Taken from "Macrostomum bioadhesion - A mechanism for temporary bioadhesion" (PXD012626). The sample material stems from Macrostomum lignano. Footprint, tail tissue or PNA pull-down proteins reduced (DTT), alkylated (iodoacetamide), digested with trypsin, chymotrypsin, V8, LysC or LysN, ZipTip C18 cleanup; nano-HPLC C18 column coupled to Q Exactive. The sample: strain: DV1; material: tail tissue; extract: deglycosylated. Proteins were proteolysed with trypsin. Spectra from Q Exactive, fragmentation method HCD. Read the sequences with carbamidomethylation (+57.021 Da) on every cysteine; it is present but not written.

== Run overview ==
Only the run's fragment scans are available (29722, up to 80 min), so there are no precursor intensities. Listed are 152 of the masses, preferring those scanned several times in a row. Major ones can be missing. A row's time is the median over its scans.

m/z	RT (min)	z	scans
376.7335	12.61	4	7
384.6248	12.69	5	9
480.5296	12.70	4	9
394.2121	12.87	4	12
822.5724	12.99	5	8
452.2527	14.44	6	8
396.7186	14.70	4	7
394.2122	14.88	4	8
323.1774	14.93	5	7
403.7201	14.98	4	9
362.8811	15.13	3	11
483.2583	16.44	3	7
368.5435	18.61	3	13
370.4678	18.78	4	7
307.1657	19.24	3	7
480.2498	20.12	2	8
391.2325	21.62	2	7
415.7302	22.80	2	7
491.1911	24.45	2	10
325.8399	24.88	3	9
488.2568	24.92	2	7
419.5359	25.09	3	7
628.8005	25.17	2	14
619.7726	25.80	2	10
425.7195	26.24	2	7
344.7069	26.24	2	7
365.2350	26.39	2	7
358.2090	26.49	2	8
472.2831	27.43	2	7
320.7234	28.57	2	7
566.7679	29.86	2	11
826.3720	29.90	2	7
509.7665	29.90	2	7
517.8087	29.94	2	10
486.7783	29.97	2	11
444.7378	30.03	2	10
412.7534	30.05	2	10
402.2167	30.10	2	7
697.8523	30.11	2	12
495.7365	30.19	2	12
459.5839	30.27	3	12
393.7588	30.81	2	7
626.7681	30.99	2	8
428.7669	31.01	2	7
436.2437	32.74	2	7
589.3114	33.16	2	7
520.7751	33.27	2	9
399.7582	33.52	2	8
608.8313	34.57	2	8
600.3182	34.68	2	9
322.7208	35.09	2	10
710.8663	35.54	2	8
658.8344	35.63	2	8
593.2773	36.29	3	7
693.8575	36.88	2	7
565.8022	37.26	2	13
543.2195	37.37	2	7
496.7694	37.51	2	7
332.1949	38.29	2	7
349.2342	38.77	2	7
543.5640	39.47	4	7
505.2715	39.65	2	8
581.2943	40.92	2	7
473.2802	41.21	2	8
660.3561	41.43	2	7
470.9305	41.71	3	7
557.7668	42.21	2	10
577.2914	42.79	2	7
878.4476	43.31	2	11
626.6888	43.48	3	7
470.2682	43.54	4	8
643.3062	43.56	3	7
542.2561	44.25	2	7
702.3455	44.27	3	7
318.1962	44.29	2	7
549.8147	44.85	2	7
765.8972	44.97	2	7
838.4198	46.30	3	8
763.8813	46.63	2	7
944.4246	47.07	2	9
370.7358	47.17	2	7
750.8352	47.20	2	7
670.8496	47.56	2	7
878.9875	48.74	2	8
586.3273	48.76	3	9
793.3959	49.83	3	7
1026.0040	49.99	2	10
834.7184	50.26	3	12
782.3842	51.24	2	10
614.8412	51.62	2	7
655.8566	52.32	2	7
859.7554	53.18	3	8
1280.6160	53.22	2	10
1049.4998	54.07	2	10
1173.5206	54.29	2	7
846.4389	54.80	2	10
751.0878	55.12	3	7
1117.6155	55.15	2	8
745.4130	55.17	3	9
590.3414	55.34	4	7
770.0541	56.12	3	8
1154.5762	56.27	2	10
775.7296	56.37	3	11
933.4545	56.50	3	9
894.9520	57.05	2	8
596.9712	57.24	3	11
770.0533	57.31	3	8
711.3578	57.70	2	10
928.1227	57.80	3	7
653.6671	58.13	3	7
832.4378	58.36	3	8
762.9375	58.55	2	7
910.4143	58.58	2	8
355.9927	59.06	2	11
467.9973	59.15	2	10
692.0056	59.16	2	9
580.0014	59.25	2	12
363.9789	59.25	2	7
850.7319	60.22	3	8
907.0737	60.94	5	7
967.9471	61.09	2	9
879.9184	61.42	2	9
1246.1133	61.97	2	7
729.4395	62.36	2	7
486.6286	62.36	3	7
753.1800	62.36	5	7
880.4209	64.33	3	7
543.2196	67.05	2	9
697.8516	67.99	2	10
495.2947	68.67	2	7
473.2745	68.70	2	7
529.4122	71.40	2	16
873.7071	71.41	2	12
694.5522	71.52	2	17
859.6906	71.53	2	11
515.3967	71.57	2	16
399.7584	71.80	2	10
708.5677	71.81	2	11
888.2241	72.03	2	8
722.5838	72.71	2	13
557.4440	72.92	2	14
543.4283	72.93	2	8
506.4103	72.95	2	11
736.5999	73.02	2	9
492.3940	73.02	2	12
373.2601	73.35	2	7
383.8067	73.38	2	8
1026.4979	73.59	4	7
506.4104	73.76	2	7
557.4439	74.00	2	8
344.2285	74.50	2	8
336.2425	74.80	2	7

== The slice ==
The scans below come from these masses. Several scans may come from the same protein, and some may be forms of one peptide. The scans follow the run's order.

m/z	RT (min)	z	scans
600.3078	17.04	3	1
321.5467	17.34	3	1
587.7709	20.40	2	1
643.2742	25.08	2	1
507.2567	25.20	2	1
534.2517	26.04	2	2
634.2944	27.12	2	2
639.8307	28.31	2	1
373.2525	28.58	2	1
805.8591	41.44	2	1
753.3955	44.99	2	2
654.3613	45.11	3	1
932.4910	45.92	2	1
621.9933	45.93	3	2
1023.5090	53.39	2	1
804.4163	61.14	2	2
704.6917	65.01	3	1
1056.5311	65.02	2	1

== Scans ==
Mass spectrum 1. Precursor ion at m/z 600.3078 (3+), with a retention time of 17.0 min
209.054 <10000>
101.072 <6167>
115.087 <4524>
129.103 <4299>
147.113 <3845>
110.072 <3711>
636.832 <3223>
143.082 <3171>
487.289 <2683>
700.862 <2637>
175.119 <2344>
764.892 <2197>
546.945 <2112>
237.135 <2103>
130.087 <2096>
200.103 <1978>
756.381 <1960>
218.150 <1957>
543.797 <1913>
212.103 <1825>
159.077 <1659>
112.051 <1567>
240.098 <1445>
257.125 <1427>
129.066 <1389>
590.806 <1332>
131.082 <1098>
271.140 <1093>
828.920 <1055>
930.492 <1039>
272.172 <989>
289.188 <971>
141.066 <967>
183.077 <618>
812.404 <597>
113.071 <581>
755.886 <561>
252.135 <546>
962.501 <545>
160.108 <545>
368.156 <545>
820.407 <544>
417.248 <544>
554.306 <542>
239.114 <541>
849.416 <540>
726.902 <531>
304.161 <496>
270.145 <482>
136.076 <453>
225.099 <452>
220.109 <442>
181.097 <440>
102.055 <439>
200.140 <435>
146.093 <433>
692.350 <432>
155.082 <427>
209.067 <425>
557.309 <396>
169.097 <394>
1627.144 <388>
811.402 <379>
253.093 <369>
Peaks accounted for: 101.072: imm(Q), 115.087: a2, 129.103: y1-H2O, 130.087: y1-NH3, 143.082: b2, 147.113: y1, 200.140: y2-H2O, 218.150: y2, 252.135: int. APT-H2O, 270.145: int. APT, 271.140: b3, 289.188: y3, 487.289: y5, 543.797: y11^2, 636.832: y13^2, 692.350: y14-NH3^2, 700.862: y14^2, 755.886: y15-H2O^2, 756.381: y15-NH3^2, 764.892: y15^2, 820.407: y16-NH3^2, 828.920: y16^2, 930.492: y10
Shortlist:
#1 AAQQQADRPSTSAPTAAK (confidence 99%)
Protein: HMG box domain-containing protein (BOX15_Mlig011149g2, A0A267E9F3)

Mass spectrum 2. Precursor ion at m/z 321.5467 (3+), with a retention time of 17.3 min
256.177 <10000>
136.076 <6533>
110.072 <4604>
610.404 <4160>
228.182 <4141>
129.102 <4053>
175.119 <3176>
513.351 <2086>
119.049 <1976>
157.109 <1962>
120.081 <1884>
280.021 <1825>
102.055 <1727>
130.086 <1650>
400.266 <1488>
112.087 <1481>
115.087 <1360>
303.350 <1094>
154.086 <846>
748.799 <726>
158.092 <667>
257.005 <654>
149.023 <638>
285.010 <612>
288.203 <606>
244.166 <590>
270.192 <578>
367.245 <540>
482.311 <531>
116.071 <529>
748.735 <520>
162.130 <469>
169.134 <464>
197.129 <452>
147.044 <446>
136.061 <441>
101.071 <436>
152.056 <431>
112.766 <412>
Peaks accounted for: 112.087: imm(R-NH3), 120.081: b2-NH3^2, 129.102: y1-H2O, 130.086: y1-NH3, 228.182: a2, 244.166: y2, 256.177: b2, 367.245: int. PLR, 400.266: y3, 513.351: y4, 610.404: y5
Shortlist:
#1 RVPPLRPK (confidence 99%)
Protein: Uncharacterized protein (BOX15_Mlig012453g1, A0A267FQW0)

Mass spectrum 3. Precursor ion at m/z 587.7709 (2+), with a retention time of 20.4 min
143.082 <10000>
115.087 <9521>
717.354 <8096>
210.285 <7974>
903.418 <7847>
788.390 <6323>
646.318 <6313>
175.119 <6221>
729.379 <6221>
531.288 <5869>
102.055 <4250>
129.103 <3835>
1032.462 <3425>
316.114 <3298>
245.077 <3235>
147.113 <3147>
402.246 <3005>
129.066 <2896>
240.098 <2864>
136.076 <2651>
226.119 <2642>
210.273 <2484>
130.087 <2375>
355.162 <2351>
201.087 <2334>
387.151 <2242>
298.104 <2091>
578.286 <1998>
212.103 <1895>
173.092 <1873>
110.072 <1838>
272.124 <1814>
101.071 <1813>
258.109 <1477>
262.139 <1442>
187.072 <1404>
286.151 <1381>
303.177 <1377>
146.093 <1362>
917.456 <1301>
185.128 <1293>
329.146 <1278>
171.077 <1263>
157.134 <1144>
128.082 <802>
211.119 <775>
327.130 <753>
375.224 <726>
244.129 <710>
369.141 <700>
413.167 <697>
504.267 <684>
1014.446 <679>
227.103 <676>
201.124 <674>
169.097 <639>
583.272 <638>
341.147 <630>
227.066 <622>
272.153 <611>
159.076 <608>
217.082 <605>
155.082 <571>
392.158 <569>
Peaks accounted for: 101.071: imm(Q), 102.055: imm(E), 115.087: a2, 143.082: b2, 159.076: int. DA-CO, 173.092: int. AE-CO, 175.119: y1, 187.072: int. DA, 201.087: int. AE, 217.082: int. ED-CO, 227.066: int. ED-H2O, 244.129: a3, 245.077: int. ED, 258.109: int. DAA, 272.124: b3, 286.151: y2-NH3, 298.104: int. AED-H2O, 303.177: y2, 316.114: int. AED, 369.141: b4-H2O, 387.151: b4, 402.246: y3, 531.288: y4, 646.318: y5, 717.354: y6, 788.390: y7, 903.418: y8, 1014.446: y9-H2O, 1032.462: y9
Shortlist:
#1 AAEDAADEVQR (confidence 99%)
Protein: Surfeit locus protein 4 homolog (BOX15_Mlig005469g1, A0A267DJT2)

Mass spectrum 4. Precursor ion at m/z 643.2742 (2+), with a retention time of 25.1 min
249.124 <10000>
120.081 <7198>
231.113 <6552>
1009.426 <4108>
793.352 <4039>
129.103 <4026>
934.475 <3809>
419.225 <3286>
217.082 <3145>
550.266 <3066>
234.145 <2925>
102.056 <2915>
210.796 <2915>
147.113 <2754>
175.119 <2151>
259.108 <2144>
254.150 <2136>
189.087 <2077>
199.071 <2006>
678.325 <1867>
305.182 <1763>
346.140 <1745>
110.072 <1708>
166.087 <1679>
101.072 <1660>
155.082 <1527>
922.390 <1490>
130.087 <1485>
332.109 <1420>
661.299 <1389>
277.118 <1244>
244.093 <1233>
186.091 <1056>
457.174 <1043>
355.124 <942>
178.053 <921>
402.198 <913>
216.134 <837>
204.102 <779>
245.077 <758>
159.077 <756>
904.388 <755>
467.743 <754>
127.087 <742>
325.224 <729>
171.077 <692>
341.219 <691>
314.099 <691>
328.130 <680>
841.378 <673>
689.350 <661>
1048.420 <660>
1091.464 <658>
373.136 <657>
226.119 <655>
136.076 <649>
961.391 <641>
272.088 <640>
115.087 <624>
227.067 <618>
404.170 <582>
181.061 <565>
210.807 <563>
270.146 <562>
Peaks accounted for: 101.072: imm(Q), 102.056: a1, 120.081: imm(F), 129.103: y1-H2O, 130.087: y1-NH3, 147.113: y1, 159.077: int. AS, 189.087: int. SE-CO, 199.071: int. SE-H2O, 216.134: y2-H2O, 217.082: int. SE, 227.067: int. ED-H2O, 234.145: y2, 244.093: int. DQ, 245.077: int. ED, 249.124: a2, 259.108: b2-H2O, 277.118: b2, 305.182: y3, 314.099: int. SED-H2O, 332.109: int. SED, 346.140: b3-H2O, 355.124: int. EDQ-H2O, 373.136: int. EDQ, 402.198: y4-NH3, 419.225: y4, 550.266: y5, 661.299: y6-NH3, 678.325: y6, 793.352: y7, 904.388: y8-H2O, 922.390: y8, 1009.426: y9
Shortlist:
#1 EFSEDQMNASK (confidence 99%)
Protein: Calponin-homology (CH) domain-containing protein (A0A1I8FUU5)

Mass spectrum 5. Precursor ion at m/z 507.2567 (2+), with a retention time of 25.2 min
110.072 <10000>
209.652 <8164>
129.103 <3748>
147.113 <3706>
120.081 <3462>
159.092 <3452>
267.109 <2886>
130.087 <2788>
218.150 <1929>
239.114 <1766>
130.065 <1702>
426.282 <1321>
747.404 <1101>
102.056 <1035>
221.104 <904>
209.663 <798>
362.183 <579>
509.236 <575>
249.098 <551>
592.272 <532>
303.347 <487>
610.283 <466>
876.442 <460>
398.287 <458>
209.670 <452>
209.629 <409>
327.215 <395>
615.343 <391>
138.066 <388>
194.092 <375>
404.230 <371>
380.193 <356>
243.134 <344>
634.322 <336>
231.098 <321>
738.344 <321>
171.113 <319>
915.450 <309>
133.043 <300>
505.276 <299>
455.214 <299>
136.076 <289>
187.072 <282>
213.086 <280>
Peaks accounted for: 102.056: imm(E), 110.072: imm(H), 129.103: y1-H2O, 130.087: y1-NH3, 147.113: y1, 159.092: imm(W), 213.086: int. ET-H2O, 218.150: y2, 231.098: int. ET, 239.114: a2, 243.134: int. EL, 249.098: b2-H2O, 267.109: b2, 362.183: b3-H2O, 380.193: b3, 404.230: y3, 505.276: y4, 509.236: b4, 592.272: b5-H2O, 610.283: b5, 634.322: y5, 747.404: y6, 876.442: y7
Shortlist:
#1 HELETWAK (confidence 99%)
Protein: Uncharacterized protein (BOX15_Mlig005152g1, A0A267GCW9)

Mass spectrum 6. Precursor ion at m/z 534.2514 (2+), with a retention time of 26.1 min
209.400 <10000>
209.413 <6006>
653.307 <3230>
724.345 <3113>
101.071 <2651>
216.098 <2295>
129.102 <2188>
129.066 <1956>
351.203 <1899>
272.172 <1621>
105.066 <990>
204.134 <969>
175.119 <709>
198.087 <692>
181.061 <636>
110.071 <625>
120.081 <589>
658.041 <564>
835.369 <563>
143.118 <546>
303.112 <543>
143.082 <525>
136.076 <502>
Peaks accounted for: 101.071: a2, 120.081: imm(F), 129.066: b2, 129.102: y1-H2O, 198.087: b3-H2O, 204.134: y2, 216.098: b3, 303.112: int. GMN, 351.203: y3, 653.307: y6, 724.345: y7, 835.369: y8-NH3
Shortlist:
#1 GASQAGMNFGK (confidence 99%)
Protein: Calponin-homology (CH) domain-containing protein (A0A1I8FUU5)

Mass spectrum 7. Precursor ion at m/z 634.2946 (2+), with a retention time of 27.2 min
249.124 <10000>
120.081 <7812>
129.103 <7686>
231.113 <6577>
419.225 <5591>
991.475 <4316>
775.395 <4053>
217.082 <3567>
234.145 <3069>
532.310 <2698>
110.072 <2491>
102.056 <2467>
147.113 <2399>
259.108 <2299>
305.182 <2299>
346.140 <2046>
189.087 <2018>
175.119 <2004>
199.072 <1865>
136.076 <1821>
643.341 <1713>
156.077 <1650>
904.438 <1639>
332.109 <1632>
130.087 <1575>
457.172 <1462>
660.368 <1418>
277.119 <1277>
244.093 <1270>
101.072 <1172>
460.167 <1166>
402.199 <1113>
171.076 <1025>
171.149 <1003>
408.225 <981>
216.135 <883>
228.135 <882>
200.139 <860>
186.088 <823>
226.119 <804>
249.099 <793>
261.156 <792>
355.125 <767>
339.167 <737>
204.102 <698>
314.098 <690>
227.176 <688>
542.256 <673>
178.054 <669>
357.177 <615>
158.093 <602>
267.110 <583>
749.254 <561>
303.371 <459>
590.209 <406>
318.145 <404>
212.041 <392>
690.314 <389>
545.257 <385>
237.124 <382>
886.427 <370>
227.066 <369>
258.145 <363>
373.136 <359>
Peaks accounted for: 101.072: imm(Q), 102.056: a1, 120.081: imm(F), 129.103: y1-H2O, 130.087: y1-NH3, 147.113: y1, 158.093: int. NA-CO, 186.088: int. NA, 189.087: int. SE-CO, 199.072: int. SE-H2O, 200.139: int. IN-CO, 216.135: y2-H2O, 217.082: int. SE, 228.135: int. IN, 234.145: y2, 244.093: int. DQ, 249.124: a2, 258.145: y5-NH3^2, 259.108: b2-H2O, 277.119: b2, 305.182: y3, 314.098: int. SED-H2O, 332.109: int. SED, 346.140: b3-H2O, 355.125: int. EDQ-H2O, 357.177: int. DQI, 373.136: int. EDQ, 402.199: y4-NH3, 419.225: y4, 460.167: int. SEDQ, 532.310: y5, 590.209: b5-H2O, 643.341: y6-NH3, 660.368: y6, 775.395: y7, 886.427: y8-H2O, 904.438: y8, 991.475: y9
Shortlist:
#1 EFSEDQINASK (confidence 99%)
Protein: a variant or close relative of Calponin-homology (CH) domain-containing protein (A0A1I8FUU5)

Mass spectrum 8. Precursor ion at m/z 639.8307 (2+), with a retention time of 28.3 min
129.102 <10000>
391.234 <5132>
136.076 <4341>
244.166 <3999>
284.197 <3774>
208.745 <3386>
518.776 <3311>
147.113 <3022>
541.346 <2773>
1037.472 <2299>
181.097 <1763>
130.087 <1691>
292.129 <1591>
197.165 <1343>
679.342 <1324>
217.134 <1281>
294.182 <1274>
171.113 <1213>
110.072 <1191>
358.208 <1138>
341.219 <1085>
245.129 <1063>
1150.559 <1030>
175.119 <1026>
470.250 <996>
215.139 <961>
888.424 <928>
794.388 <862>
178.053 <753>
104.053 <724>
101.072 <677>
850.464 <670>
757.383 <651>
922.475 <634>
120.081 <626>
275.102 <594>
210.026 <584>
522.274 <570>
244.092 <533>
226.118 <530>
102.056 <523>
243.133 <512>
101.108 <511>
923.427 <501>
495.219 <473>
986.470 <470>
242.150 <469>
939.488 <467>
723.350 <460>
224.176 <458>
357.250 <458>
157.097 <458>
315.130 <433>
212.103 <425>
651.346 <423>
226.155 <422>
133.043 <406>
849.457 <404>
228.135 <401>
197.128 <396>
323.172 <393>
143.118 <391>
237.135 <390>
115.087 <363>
Peaks accounted for: 101.108: a1, 102.056: imm(E), 104.053: imm(M), 120.081: imm(F), 129.102: y1-H2O, 130.087: y1-NH3, 147.113: y1, 224.176: b2-H2O, 294.182: y2, 315.130: int. NEA, 391.234: y3, 522.274: y4, 723.350: y6, 757.383: b7, 794.388: y7, 888.424: b8, 923.427: y8, 1037.472: y9, 1150.559: y10
Shortlist:
#1 KINEANSMPFK (confidence 99%)
Protein: Calponin-homology (CH) domain-containing protein (A0A1I8FUU5)

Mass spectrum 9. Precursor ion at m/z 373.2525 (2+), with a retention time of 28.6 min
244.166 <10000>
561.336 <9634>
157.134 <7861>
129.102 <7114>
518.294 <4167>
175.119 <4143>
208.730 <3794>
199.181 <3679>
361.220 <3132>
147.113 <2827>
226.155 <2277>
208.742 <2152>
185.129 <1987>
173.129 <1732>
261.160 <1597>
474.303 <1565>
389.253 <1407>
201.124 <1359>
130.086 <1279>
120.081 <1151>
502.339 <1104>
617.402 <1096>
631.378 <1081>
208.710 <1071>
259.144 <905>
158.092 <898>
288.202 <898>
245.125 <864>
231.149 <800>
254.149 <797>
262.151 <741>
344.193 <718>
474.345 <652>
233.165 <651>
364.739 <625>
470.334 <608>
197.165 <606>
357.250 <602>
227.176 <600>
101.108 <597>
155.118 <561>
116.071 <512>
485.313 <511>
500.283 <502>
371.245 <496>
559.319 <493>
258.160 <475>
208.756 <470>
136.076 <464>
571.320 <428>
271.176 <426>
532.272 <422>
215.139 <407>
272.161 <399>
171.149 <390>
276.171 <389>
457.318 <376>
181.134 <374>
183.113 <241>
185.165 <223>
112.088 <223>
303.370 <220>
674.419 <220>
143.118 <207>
Peaks accounted for: no assignments
Shortlist: none found

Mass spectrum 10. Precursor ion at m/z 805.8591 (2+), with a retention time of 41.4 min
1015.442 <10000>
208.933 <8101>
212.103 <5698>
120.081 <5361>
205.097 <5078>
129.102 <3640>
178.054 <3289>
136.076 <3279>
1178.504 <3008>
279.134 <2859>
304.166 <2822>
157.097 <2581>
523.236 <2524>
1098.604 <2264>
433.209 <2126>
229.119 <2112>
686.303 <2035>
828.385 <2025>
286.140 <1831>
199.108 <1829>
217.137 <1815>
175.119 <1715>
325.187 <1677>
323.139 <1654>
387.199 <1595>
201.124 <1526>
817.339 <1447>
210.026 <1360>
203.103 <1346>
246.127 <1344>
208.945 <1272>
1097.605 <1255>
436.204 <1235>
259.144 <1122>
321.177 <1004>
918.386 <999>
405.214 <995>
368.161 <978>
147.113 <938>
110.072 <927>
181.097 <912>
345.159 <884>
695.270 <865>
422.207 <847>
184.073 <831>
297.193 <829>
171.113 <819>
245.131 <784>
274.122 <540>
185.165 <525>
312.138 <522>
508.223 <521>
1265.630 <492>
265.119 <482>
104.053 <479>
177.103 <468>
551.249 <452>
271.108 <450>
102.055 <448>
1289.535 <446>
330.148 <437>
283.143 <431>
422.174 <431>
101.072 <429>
Peaks accounted for: 102.055: imm(E), 104.053: imm(M), 120.081: imm(F), 129.102: y1-H2O, 136.076: imm(Y), 147.113: y1, 177.103: a2, 205.097: b2, 286.140: int. GVE, 304.166: b3, 312.138: int. PTM-H2O, 321.177: y3, 330.148: int. PTM, 405.214: a4, 433.209: b4, 436.204: y4, 508.223: y9^2, 523.236: y5, 686.303: y6, 695.270: int. PTMYSD, 817.339: y7, 918.386: y8, 1015.442: y9, 1178.504: y10, 1289.535: y11-H2O
Shortlist:
#1 FGVEYPTMYSDSSK (confidence 99%)
Protein: Glutathione S-transferase 3, mitochondrial (BOX15_Mlig018902g2, A0A267GER8)

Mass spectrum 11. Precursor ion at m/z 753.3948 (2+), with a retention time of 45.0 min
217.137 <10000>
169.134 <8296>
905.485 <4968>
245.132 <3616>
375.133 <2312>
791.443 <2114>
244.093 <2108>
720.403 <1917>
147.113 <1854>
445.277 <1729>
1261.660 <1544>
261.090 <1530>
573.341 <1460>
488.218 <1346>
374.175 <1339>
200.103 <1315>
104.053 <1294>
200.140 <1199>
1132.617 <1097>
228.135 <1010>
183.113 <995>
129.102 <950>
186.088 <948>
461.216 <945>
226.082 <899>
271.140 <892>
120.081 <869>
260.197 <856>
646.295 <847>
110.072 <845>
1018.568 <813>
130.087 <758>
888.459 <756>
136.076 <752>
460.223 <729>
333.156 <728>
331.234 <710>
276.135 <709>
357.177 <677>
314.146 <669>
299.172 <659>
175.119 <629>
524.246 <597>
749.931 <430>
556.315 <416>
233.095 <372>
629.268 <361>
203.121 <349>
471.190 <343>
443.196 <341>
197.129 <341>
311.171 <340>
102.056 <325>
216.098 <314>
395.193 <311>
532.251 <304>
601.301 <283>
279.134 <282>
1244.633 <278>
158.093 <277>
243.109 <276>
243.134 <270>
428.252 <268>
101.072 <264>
Peaks accounted for: 101.072: imm(Q), 102.056: imm(E), 104.053: imm(M), 120.081: imm(F), 129.102: y1-H2O, 130.087: y1-NH3, 147.113: y1, 158.093: int. NA-CO, 186.088: int. NA, 200.140: int. NI-CO, 216.098: int. EN-CO, 217.137: a2, 226.082: int. EN-H2O, 228.135: int. NI, 233.095: int. ME-CO, 243.109: int. QN, 244.093: int. EN, 245.132: b2, 260.197: y2, 261.090: int. ME, 276.135: int. FQ, 299.172: int. INA, 314.146: int. QNA, 331.234: y3, 333.156: int. NAF, 357.177: int. ENI, 374.175: b3, 375.133: int. MEN, 428.252: y4-NH3, 445.277: y4, 460.223: a4, 461.216: int. NAFQ, 471.190: b4-NH3, 488.218: b4, 556.315: y5-NH3, 573.341: y5, 601.301: b5, 720.403: y6, 791.443: y7, 888.459: y8-NH3, 905.485: y8, 1018.568: y9, 1132.617: y10, 1244.633: y11-NH3, 1261.660: y11
Shortlist:
#1 IMENINAFQNAIK (confidence 99%)
Protein: Calponin-homology (CH) domain-containing protein (A0A1I8FUU5)

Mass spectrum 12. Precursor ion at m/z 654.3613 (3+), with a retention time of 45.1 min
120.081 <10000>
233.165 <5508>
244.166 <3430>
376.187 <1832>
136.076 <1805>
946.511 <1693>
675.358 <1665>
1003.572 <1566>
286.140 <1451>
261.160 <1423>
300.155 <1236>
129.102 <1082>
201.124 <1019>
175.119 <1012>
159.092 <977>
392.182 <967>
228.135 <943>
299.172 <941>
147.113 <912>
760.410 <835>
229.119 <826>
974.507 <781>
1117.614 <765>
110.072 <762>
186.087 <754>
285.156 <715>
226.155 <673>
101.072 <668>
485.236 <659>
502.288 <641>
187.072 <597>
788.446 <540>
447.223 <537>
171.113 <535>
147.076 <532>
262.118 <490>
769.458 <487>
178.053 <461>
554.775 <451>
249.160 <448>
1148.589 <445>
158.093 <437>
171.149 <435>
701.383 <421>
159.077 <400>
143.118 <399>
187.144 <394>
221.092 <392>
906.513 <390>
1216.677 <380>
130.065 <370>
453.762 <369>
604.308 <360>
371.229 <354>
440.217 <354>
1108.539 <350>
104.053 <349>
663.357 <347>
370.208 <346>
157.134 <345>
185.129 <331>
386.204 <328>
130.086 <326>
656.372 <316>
Peaks accounted for: 101.072: imm(Q), 110.072: imm(H), 120.081: imm(F), 129.102: y1-H2O, 130.086: y1-NH3, 143.118: int. AV-CO, 147.113: y1, 157.134: int. AI-CO, 158.093: int. NA-CO, 159.077: int. DA-CO, 171.113: int. AV, 185.129: int. AI, 186.087: int. NA, 187.072: int. DA, 201.124: int. LD-CO, 226.155: y2-H2O, 228.135: int. IN, 229.119: int. LD, 233.165: a2, 244.166: y2, 261.160: b2, 285.156: int. NAV, 299.172: int. AIN, 300.155: int. LDA, 370.208: int. AINA, 376.187: b3, 447.223: b4, 453.762: y8^2, 502.288: y9^2, 656.372: y6, 701.383: y13^2, 769.458: y7, 906.513: y8, 1003.572: y9, 1117.614: y10, 1216.677: y11
Shortlist:
#1 FLDAINAVNPHLQNGLPK (confidence 99%)
Protein: Glutathione S-transferase 3, mitochondrial (BOX15_Mlig018902g2, A0A267GER8)

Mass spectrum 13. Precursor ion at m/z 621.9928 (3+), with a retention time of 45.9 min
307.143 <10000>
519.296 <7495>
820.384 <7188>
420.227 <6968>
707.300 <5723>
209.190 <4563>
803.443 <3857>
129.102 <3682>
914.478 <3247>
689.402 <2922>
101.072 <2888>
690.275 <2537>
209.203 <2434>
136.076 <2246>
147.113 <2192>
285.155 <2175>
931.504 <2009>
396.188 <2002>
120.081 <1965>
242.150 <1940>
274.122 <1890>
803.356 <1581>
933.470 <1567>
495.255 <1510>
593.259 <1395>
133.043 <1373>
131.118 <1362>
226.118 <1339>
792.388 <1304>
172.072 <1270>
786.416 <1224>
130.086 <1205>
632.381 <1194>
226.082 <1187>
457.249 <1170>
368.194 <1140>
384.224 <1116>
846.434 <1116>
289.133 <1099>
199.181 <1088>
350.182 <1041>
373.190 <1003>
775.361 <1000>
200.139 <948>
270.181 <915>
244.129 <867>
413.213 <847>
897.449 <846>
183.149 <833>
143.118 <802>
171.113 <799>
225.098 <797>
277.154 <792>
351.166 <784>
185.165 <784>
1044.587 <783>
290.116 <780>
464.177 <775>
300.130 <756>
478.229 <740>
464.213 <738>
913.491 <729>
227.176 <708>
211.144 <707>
Peaks accounted for: 101.072: imm(Q), 129.102: y1-H2O, 130.086: y1-NH3, 133.043: imm(C(cam)), 136.076: imm(Y), 143.118: int. GI-CO, 147.113: y1, 171.113: int. GI, 172.072: int. NG, 199.181: int. IL-CO, 226.118: b2-H2O, 227.176: int. IL, 242.150: int. LQ, 244.129: b2, 270.181: int. GIV, 274.122: int. LC, 285.155: int. NGI, 289.133: y2-H2O, 290.116: y2-NH3, 300.130: int. QNG, 307.143: y2, 373.190: int. VLC, 384.224: int. NGIV, 413.213: int. LQNG, 420.227: y3, 464.177: int. GYEN, 464.213: b4, 478.229: int. KGYE, 519.296: y4, 593.259: b5, 632.381: y5, 689.402: y6, 690.275: b6-NH3, 707.300: b6, 786.416: y7-NH3, 792.388: a7, 803.356: b7-NH3, 803.443: y7, 820.384: b7, 914.478: y8-NH3, 931.504: y8, 933.470: b8, 1044.587: y9
Shortlist:
#1 DKGYENILQNGIVLCK (confidence 99%)
Protein: Calponin-homology (CH) domain-containing protein (A0A1I8FUU5)

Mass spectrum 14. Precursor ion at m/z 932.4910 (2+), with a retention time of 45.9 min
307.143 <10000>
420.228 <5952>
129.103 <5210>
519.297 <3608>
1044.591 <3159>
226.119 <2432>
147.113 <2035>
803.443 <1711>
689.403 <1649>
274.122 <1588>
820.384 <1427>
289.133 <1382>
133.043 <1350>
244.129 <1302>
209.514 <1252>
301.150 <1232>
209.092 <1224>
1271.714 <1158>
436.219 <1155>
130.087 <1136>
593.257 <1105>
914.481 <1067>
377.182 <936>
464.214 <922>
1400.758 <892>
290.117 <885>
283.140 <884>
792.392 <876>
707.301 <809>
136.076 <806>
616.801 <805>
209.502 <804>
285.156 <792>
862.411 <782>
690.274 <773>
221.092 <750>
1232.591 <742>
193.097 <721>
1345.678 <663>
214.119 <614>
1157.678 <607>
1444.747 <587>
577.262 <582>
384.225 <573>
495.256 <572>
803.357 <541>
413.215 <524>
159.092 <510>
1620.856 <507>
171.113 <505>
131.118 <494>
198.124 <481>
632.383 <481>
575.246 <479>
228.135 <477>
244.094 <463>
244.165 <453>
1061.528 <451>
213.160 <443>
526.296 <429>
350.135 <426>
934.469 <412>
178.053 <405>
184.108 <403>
The same neutral mass as scan 13, at another charge and at about the same time. The peaks in common include scan 13's y1, y2, y3, y4, y5, y6, y7 and y9.
Peaks accounted for: 129.103: y1-H2O, 130.087: y1-NH3, 133.043: imm(C(cam)), 136.076: imm(Y), 147.113: y1, 171.113: int. GI, 193.097: int. GY-CO, 213.160: int. IV, 221.092: int. GY, 226.119: b2-H2O, 228.135: int. NI, 244.094: int. EN, 244.129: b2, 274.122: int. LC, 283.140: b3-H2O, 285.156: int. NGI, 289.133: y2-H2O, 290.117: y2-NH3, 301.150: b3, 307.143: y2, 350.135: int. GYE, 384.225: int. NGIV, 413.215: int. LQNG, 420.228: y3, 436.219: a4, 464.214: b4, 519.297: y4, 575.246: b5-H2O, 593.257: b5, 616.801: b11^2, 632.383: y5, 689.403: y6, 690.274: b6-NH3, 707.301: b6, 792.392: a7, 803.357: b7-NH3, 803.443: y7, 820.384: b7, 914.481: y8-NH3, 1044.591: y9, 1061.528: b9, 1157.678: y10, 1232.591: b11, 1271.714: y11, 1345.678: b12, 1400.758: y12, 1444.747: b13, 1620.856: y14
Shortlist:
#1 DKGYENILQNGIVLCK (confidence 99%)
Protein: Calponin-homology (CH) domain-containing protein (A0A1I8FUU5)

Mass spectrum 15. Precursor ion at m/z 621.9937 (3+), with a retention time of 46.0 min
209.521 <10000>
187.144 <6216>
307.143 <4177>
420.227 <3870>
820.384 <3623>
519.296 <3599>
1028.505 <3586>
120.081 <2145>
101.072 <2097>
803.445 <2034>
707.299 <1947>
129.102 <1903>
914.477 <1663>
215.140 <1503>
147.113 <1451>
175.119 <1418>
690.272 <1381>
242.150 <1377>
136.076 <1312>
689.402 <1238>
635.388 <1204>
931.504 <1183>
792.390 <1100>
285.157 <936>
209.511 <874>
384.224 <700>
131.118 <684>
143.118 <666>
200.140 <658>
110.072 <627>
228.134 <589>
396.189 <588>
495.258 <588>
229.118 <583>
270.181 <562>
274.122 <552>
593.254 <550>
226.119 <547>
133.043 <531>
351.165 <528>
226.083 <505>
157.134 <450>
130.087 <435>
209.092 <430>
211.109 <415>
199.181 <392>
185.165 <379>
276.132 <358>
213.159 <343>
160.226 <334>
The same precursor as scan 13 and at about the same time. Recurring here: that scan's b7, y1, y2, y3, y4, y6, y7 and y8.
Peaks accounted for: 101.072: imm(Q), 129.102: y1-H2O, 130.087: y1-NH3, 133.043: imm(C(cam)), 136.076: imm(Y), 147.113: y1, 226.119: b2-H2O, 270.181: int. GIV, 285.157: int. NGI, 307.143: y2, 384.224: int. NGIV, 420.227: y3, 519.296: y4, 593.254: b5, 689.402: y6, 690.272: b6-NH3, 707.299: b6, 792.390: a7, 803.445: y7, 820.384: b7, 914.477: y8-NH3, 931.504: y8
Shortlist:
#1 DKGYENILQNGIVLCK (confidence 99%)
Protein: Calponin-homology (CH) domain-containing protein (A0A1I8FUU5)

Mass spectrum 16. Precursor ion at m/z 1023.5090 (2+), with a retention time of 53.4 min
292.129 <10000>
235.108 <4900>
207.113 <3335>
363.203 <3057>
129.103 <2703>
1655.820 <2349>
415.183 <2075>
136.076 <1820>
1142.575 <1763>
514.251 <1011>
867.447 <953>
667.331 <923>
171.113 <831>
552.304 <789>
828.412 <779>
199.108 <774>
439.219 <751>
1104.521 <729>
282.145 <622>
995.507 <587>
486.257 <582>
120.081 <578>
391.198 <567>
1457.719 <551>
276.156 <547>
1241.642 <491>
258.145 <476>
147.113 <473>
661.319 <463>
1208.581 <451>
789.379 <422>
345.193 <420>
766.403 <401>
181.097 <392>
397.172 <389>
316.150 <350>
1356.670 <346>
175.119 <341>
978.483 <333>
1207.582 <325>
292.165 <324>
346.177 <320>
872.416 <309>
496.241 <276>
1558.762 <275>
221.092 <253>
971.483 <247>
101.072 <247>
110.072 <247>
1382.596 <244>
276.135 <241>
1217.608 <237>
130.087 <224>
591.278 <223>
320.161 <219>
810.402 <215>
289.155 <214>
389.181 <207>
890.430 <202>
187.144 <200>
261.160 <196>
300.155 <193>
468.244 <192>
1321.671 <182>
Peaks accounted for: 101.072: imm(Q), 120.081: imm(F), 129.103: y1-H2O, 130.087: y1-NH3, 136.076: imm(Y), 147.113: y1, 171.113: int. PT-CO, 181.097: int. PT-H2O, 199.108: int. PT, 207.113: a2, 221.092: int. YG, 235.108: b2, 258.145: y2-H2O, 276.135: int. FQ, 276.156: y2, 282.145: int. PTT-H2O, 292.129: b3, 300.155: int. PTT, 316.150: int. TDV, 320.161: int. YGV, 363.203: a4, 391.198: b4, 415.183: int. PTTD, 439.219: y3, 514.251: int. PTTDV, 552.304: y4, 661.319: int. PTTDVF, 667.331: y5, 766.403: y6, 828.412: y14^2, 867.447: y7, 978.483: y8-NH3, 995.507: y8, 1142.575: y9, 1241.642: y10, 1356.670: y11, 1457.719: y12, 1558.762: y13, 1655.820: y14
Shortlist:
#1 AYGVPTTDVFQTVDLYEK (confidence 99%)
Protein: Calponin-homology (CH) domain-containing protein (A0A1I8FUU5)

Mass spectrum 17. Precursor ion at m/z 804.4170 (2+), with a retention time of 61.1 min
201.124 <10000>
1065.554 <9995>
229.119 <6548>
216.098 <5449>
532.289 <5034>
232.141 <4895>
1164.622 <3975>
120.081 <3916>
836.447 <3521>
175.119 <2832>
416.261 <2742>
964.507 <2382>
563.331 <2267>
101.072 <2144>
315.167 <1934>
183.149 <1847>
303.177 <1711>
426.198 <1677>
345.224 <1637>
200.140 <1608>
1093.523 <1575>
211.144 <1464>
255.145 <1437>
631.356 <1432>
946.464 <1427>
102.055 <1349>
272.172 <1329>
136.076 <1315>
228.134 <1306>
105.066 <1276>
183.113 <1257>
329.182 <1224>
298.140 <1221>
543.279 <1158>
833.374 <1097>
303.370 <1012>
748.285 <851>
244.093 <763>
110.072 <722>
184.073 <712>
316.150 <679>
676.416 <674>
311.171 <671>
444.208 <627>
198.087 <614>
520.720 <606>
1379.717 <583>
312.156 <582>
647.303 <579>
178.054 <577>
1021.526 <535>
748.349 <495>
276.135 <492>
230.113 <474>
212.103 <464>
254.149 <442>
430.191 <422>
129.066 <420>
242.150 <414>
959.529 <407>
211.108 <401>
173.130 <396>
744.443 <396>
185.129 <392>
Peaks accounted for: 101.072: imm(Q), 120.081: imm(F), 175.119: y1, 185.129: int. AL, 198.087: int. SQ-H2O, 200.140: int. QV-CO, 201.124: a2, 211.108: b2-H2O, 212.103: int. TQ-H2O, 216.098: int. SQ, 228.134: int. QV, 229.119: b2, 230.113: int. TQ, 232.141: y2, 242.150: int. ALG, 298.140: b3-H2O, 311.171: int. ISQ-H2O, 315.167: int. SQV, 316.150: b3, 329.182: int. ISQ, 345.224: y3, 416.261: y4, 426.198: b4-H2O, 444.208: b4, 543.279: b5, 563.331: y5, 676.416: y6, 836.447: y7, 964.507: y8, 1065.554: y9, 1164.622: y10, 1379.717: y12
Shortlist:
#1 DISQVTQCLFALGR (confidence 99%)
Protein: Calponin-homology (CH) domain-containing protein (A0A1I8FUU5)
Another precursor seems to contribute: FDGALNVDLTEFQTNLVPYPR/3 at m/z 803.74, with 272.172: y2, 532.289: y4, 631.356: y5, 744.443: y6, 959.529: y8

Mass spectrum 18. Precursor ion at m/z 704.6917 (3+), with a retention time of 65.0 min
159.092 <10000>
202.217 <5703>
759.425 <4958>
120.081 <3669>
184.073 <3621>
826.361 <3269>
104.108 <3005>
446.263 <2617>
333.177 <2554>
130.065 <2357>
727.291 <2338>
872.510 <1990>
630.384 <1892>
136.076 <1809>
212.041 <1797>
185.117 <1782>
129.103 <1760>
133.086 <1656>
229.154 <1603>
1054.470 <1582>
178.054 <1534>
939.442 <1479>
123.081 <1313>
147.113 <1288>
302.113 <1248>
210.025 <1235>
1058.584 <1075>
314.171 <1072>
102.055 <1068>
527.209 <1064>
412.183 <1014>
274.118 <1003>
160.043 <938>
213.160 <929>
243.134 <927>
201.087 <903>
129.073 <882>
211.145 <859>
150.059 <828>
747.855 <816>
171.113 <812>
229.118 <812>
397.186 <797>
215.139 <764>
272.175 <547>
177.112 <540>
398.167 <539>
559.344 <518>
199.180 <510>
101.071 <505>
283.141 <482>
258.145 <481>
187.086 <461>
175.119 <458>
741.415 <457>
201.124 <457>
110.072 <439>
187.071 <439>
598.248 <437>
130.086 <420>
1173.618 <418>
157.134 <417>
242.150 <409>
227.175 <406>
Peaks accounted for: 101.071: imm(Q), 102.055: imm(E), 129.103: y1-H2O, 130.086: y1-NH3, 147.113: y1, 159.092: imm(W), 171.113: int. IG, 187.071: int. GE, 199.180: int. II-CO, 201.087: int. EA, 201.124: int. EV-CO, 213.160: int. VL, 215.139: int. IE-CO, 227.175: int. II, 229.118: int. EV, 243.134: int. IE, 258.145: y2-H2O, 274.118: int. DW-CO, 283.141: int. PGQ, 302.113: int. DW, 314.171: int. IEA, 333.177: y3, 398.167: b4, 412.183: int. PGQE, 446.263: y4, 527.209: b5, 559.344: y5, 598.248: b6, 630.384: y6, 727.291: b7, 741.415: y7-H2O, 759.425: y7, 826.361: b8, 872.510: y8, 939.442: b9, 1054.470: b10, 1058.584: y9, 1173.618: y10
Shortlist:
#1 DPGQEAEVLDWIEAIIGEK (confidence 99%)
Protein: Calponin-homology (CH) domain-containing protein (A0A1I8FUU5)

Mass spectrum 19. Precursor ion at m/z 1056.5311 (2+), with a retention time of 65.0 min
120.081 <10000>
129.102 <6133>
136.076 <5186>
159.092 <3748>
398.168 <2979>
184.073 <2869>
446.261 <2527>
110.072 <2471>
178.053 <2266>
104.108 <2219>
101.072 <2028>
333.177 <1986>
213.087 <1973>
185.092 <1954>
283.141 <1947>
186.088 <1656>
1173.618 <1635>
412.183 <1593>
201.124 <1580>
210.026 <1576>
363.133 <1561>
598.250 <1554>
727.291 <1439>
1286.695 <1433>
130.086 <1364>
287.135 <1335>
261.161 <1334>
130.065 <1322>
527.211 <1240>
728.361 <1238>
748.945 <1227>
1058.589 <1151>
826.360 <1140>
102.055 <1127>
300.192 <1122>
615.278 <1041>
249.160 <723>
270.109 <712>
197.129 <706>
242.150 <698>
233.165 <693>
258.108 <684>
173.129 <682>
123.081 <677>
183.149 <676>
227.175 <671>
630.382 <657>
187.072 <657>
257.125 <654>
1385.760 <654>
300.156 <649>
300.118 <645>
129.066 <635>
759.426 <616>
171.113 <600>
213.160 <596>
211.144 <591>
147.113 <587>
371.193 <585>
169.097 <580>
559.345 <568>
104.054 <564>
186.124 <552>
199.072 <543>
Same neutral mass as scan 18, in a different charge state and at about the same time. The peaks in common include that scan's y1, y3, y4, y5, y6, y7, y9 and y10.
Peaks accounted for: 101.072: imm(Q), 102.055: imm(E), 129.102: y1-H2O, 130.086: y1-NH3, 147.113: y1, 159.092: imm(W), 185.092: a2, 213.087: b2, 270.109: b3, 283.141: int. PGQ, 300.156: int. AEV, 333.177: y3, 398.168: b4, 412.183: int. PGQE, 446.261: y4, 527.211: b5, 559.345: y5, 598.250: b6, 630.382: y6, 727.291: b7, 759.426: y7, 826.360: b8, 1058.589: y9, 1173.618: y10, 1286.695: y11, 1385.760: y12
Shortlist:
#1 DPGQEAEVLDWIEAIIGEK (confidence 99%)
Protein: Calponin-homology (CH) domain-containing protein (A0A1I8FUU5)

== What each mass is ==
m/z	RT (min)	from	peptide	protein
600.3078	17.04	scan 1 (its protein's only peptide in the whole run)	AAQQQADRPSTSAPTAAK	HMG box domain-containing protein (A0A267E9F3) (rests on one peptide)
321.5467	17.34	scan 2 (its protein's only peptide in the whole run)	RVPPLRPK	Uncharacterized protein (A0A267FQW0) (rests on one peptide)
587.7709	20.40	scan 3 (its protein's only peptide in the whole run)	AAEDAADEVQR	Surfeit locus protein 4 homolog (A0A267DJT2) (rests on one peptide)
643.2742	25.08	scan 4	EFSEDQMNASK	Calponin-homology (CH) domain-containing protein (A0A1I8FUU5)
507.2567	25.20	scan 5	HELETWAK	Uncharacterized protein (A0A267GCW9)
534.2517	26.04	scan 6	GASQAGMNFGK	Calponin-homology (CH) domain-containing protein (A0A1I8FUU5)
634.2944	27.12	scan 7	EFSEDQINASK	a variant or close relative of Calponin-homology (CH) domain-containing protein (A0A1I8FUU5)
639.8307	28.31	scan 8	KINEANSMPFK	Calponin-homology (CH) domain-containing protein (A0A1I8FUU5)
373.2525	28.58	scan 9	unassigned	-
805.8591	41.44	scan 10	FGVEYPTMYSDSSK	Glutathione S-transferase 3, mitochondrial (A0A267GER8)
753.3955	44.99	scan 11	IMENINAFQNAIK	Calponin-homology (CH) domain-containing protein (A0A1I8FUU5)
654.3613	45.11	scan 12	FLDAINAVNPHLQNGLPK	Glutathione S-transferase 3, mitochondrial (A0A267GER8)
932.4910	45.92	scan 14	DKGYENILQNGIVLCK	Calponin-homology (CH) domain-containing protein (A0A1I8FUU5)
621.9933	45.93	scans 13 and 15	DKGYENILQNGIVLCK	Calponin-homology (CH) domain-containing protein (A0A1I8FUU5)
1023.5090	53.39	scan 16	AYGVPTTDVFQTVDLYEK	Calponin-homology (CH) domain-containing protein (A0A1I8FUU5)
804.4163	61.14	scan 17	DISQVTQCLFALGR	Calponin-homology (CH) domain-containing protein (A0A1I8FUU5)
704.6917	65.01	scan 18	DPGQEAEVLDWIEAIIGEK	Calponin-homology (CH) domain-containing protein (A0A1I8FUU5)
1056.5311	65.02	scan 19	DPGQEAEVLDWIEAIIGEK	Calponin-homology (CH) domain-containing protein (A0A1I8FUU5)

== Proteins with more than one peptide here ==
- Scans 4, 6, 7, 8, 11, 13, 14, 15, 16, 17, 18 and 19: 9 peptides of Calponin-homology (CH) domain-containing protein (A0A1I8FUU5) or of its close relatives.
- Scans 10 and 12: 2 peptides of Glutathione S-transferase 3, mitochondrial (BOX15_Mlig018902g2, A0A267GER8). These scans cover residues 44-61 and 91-104 of its 195 residues.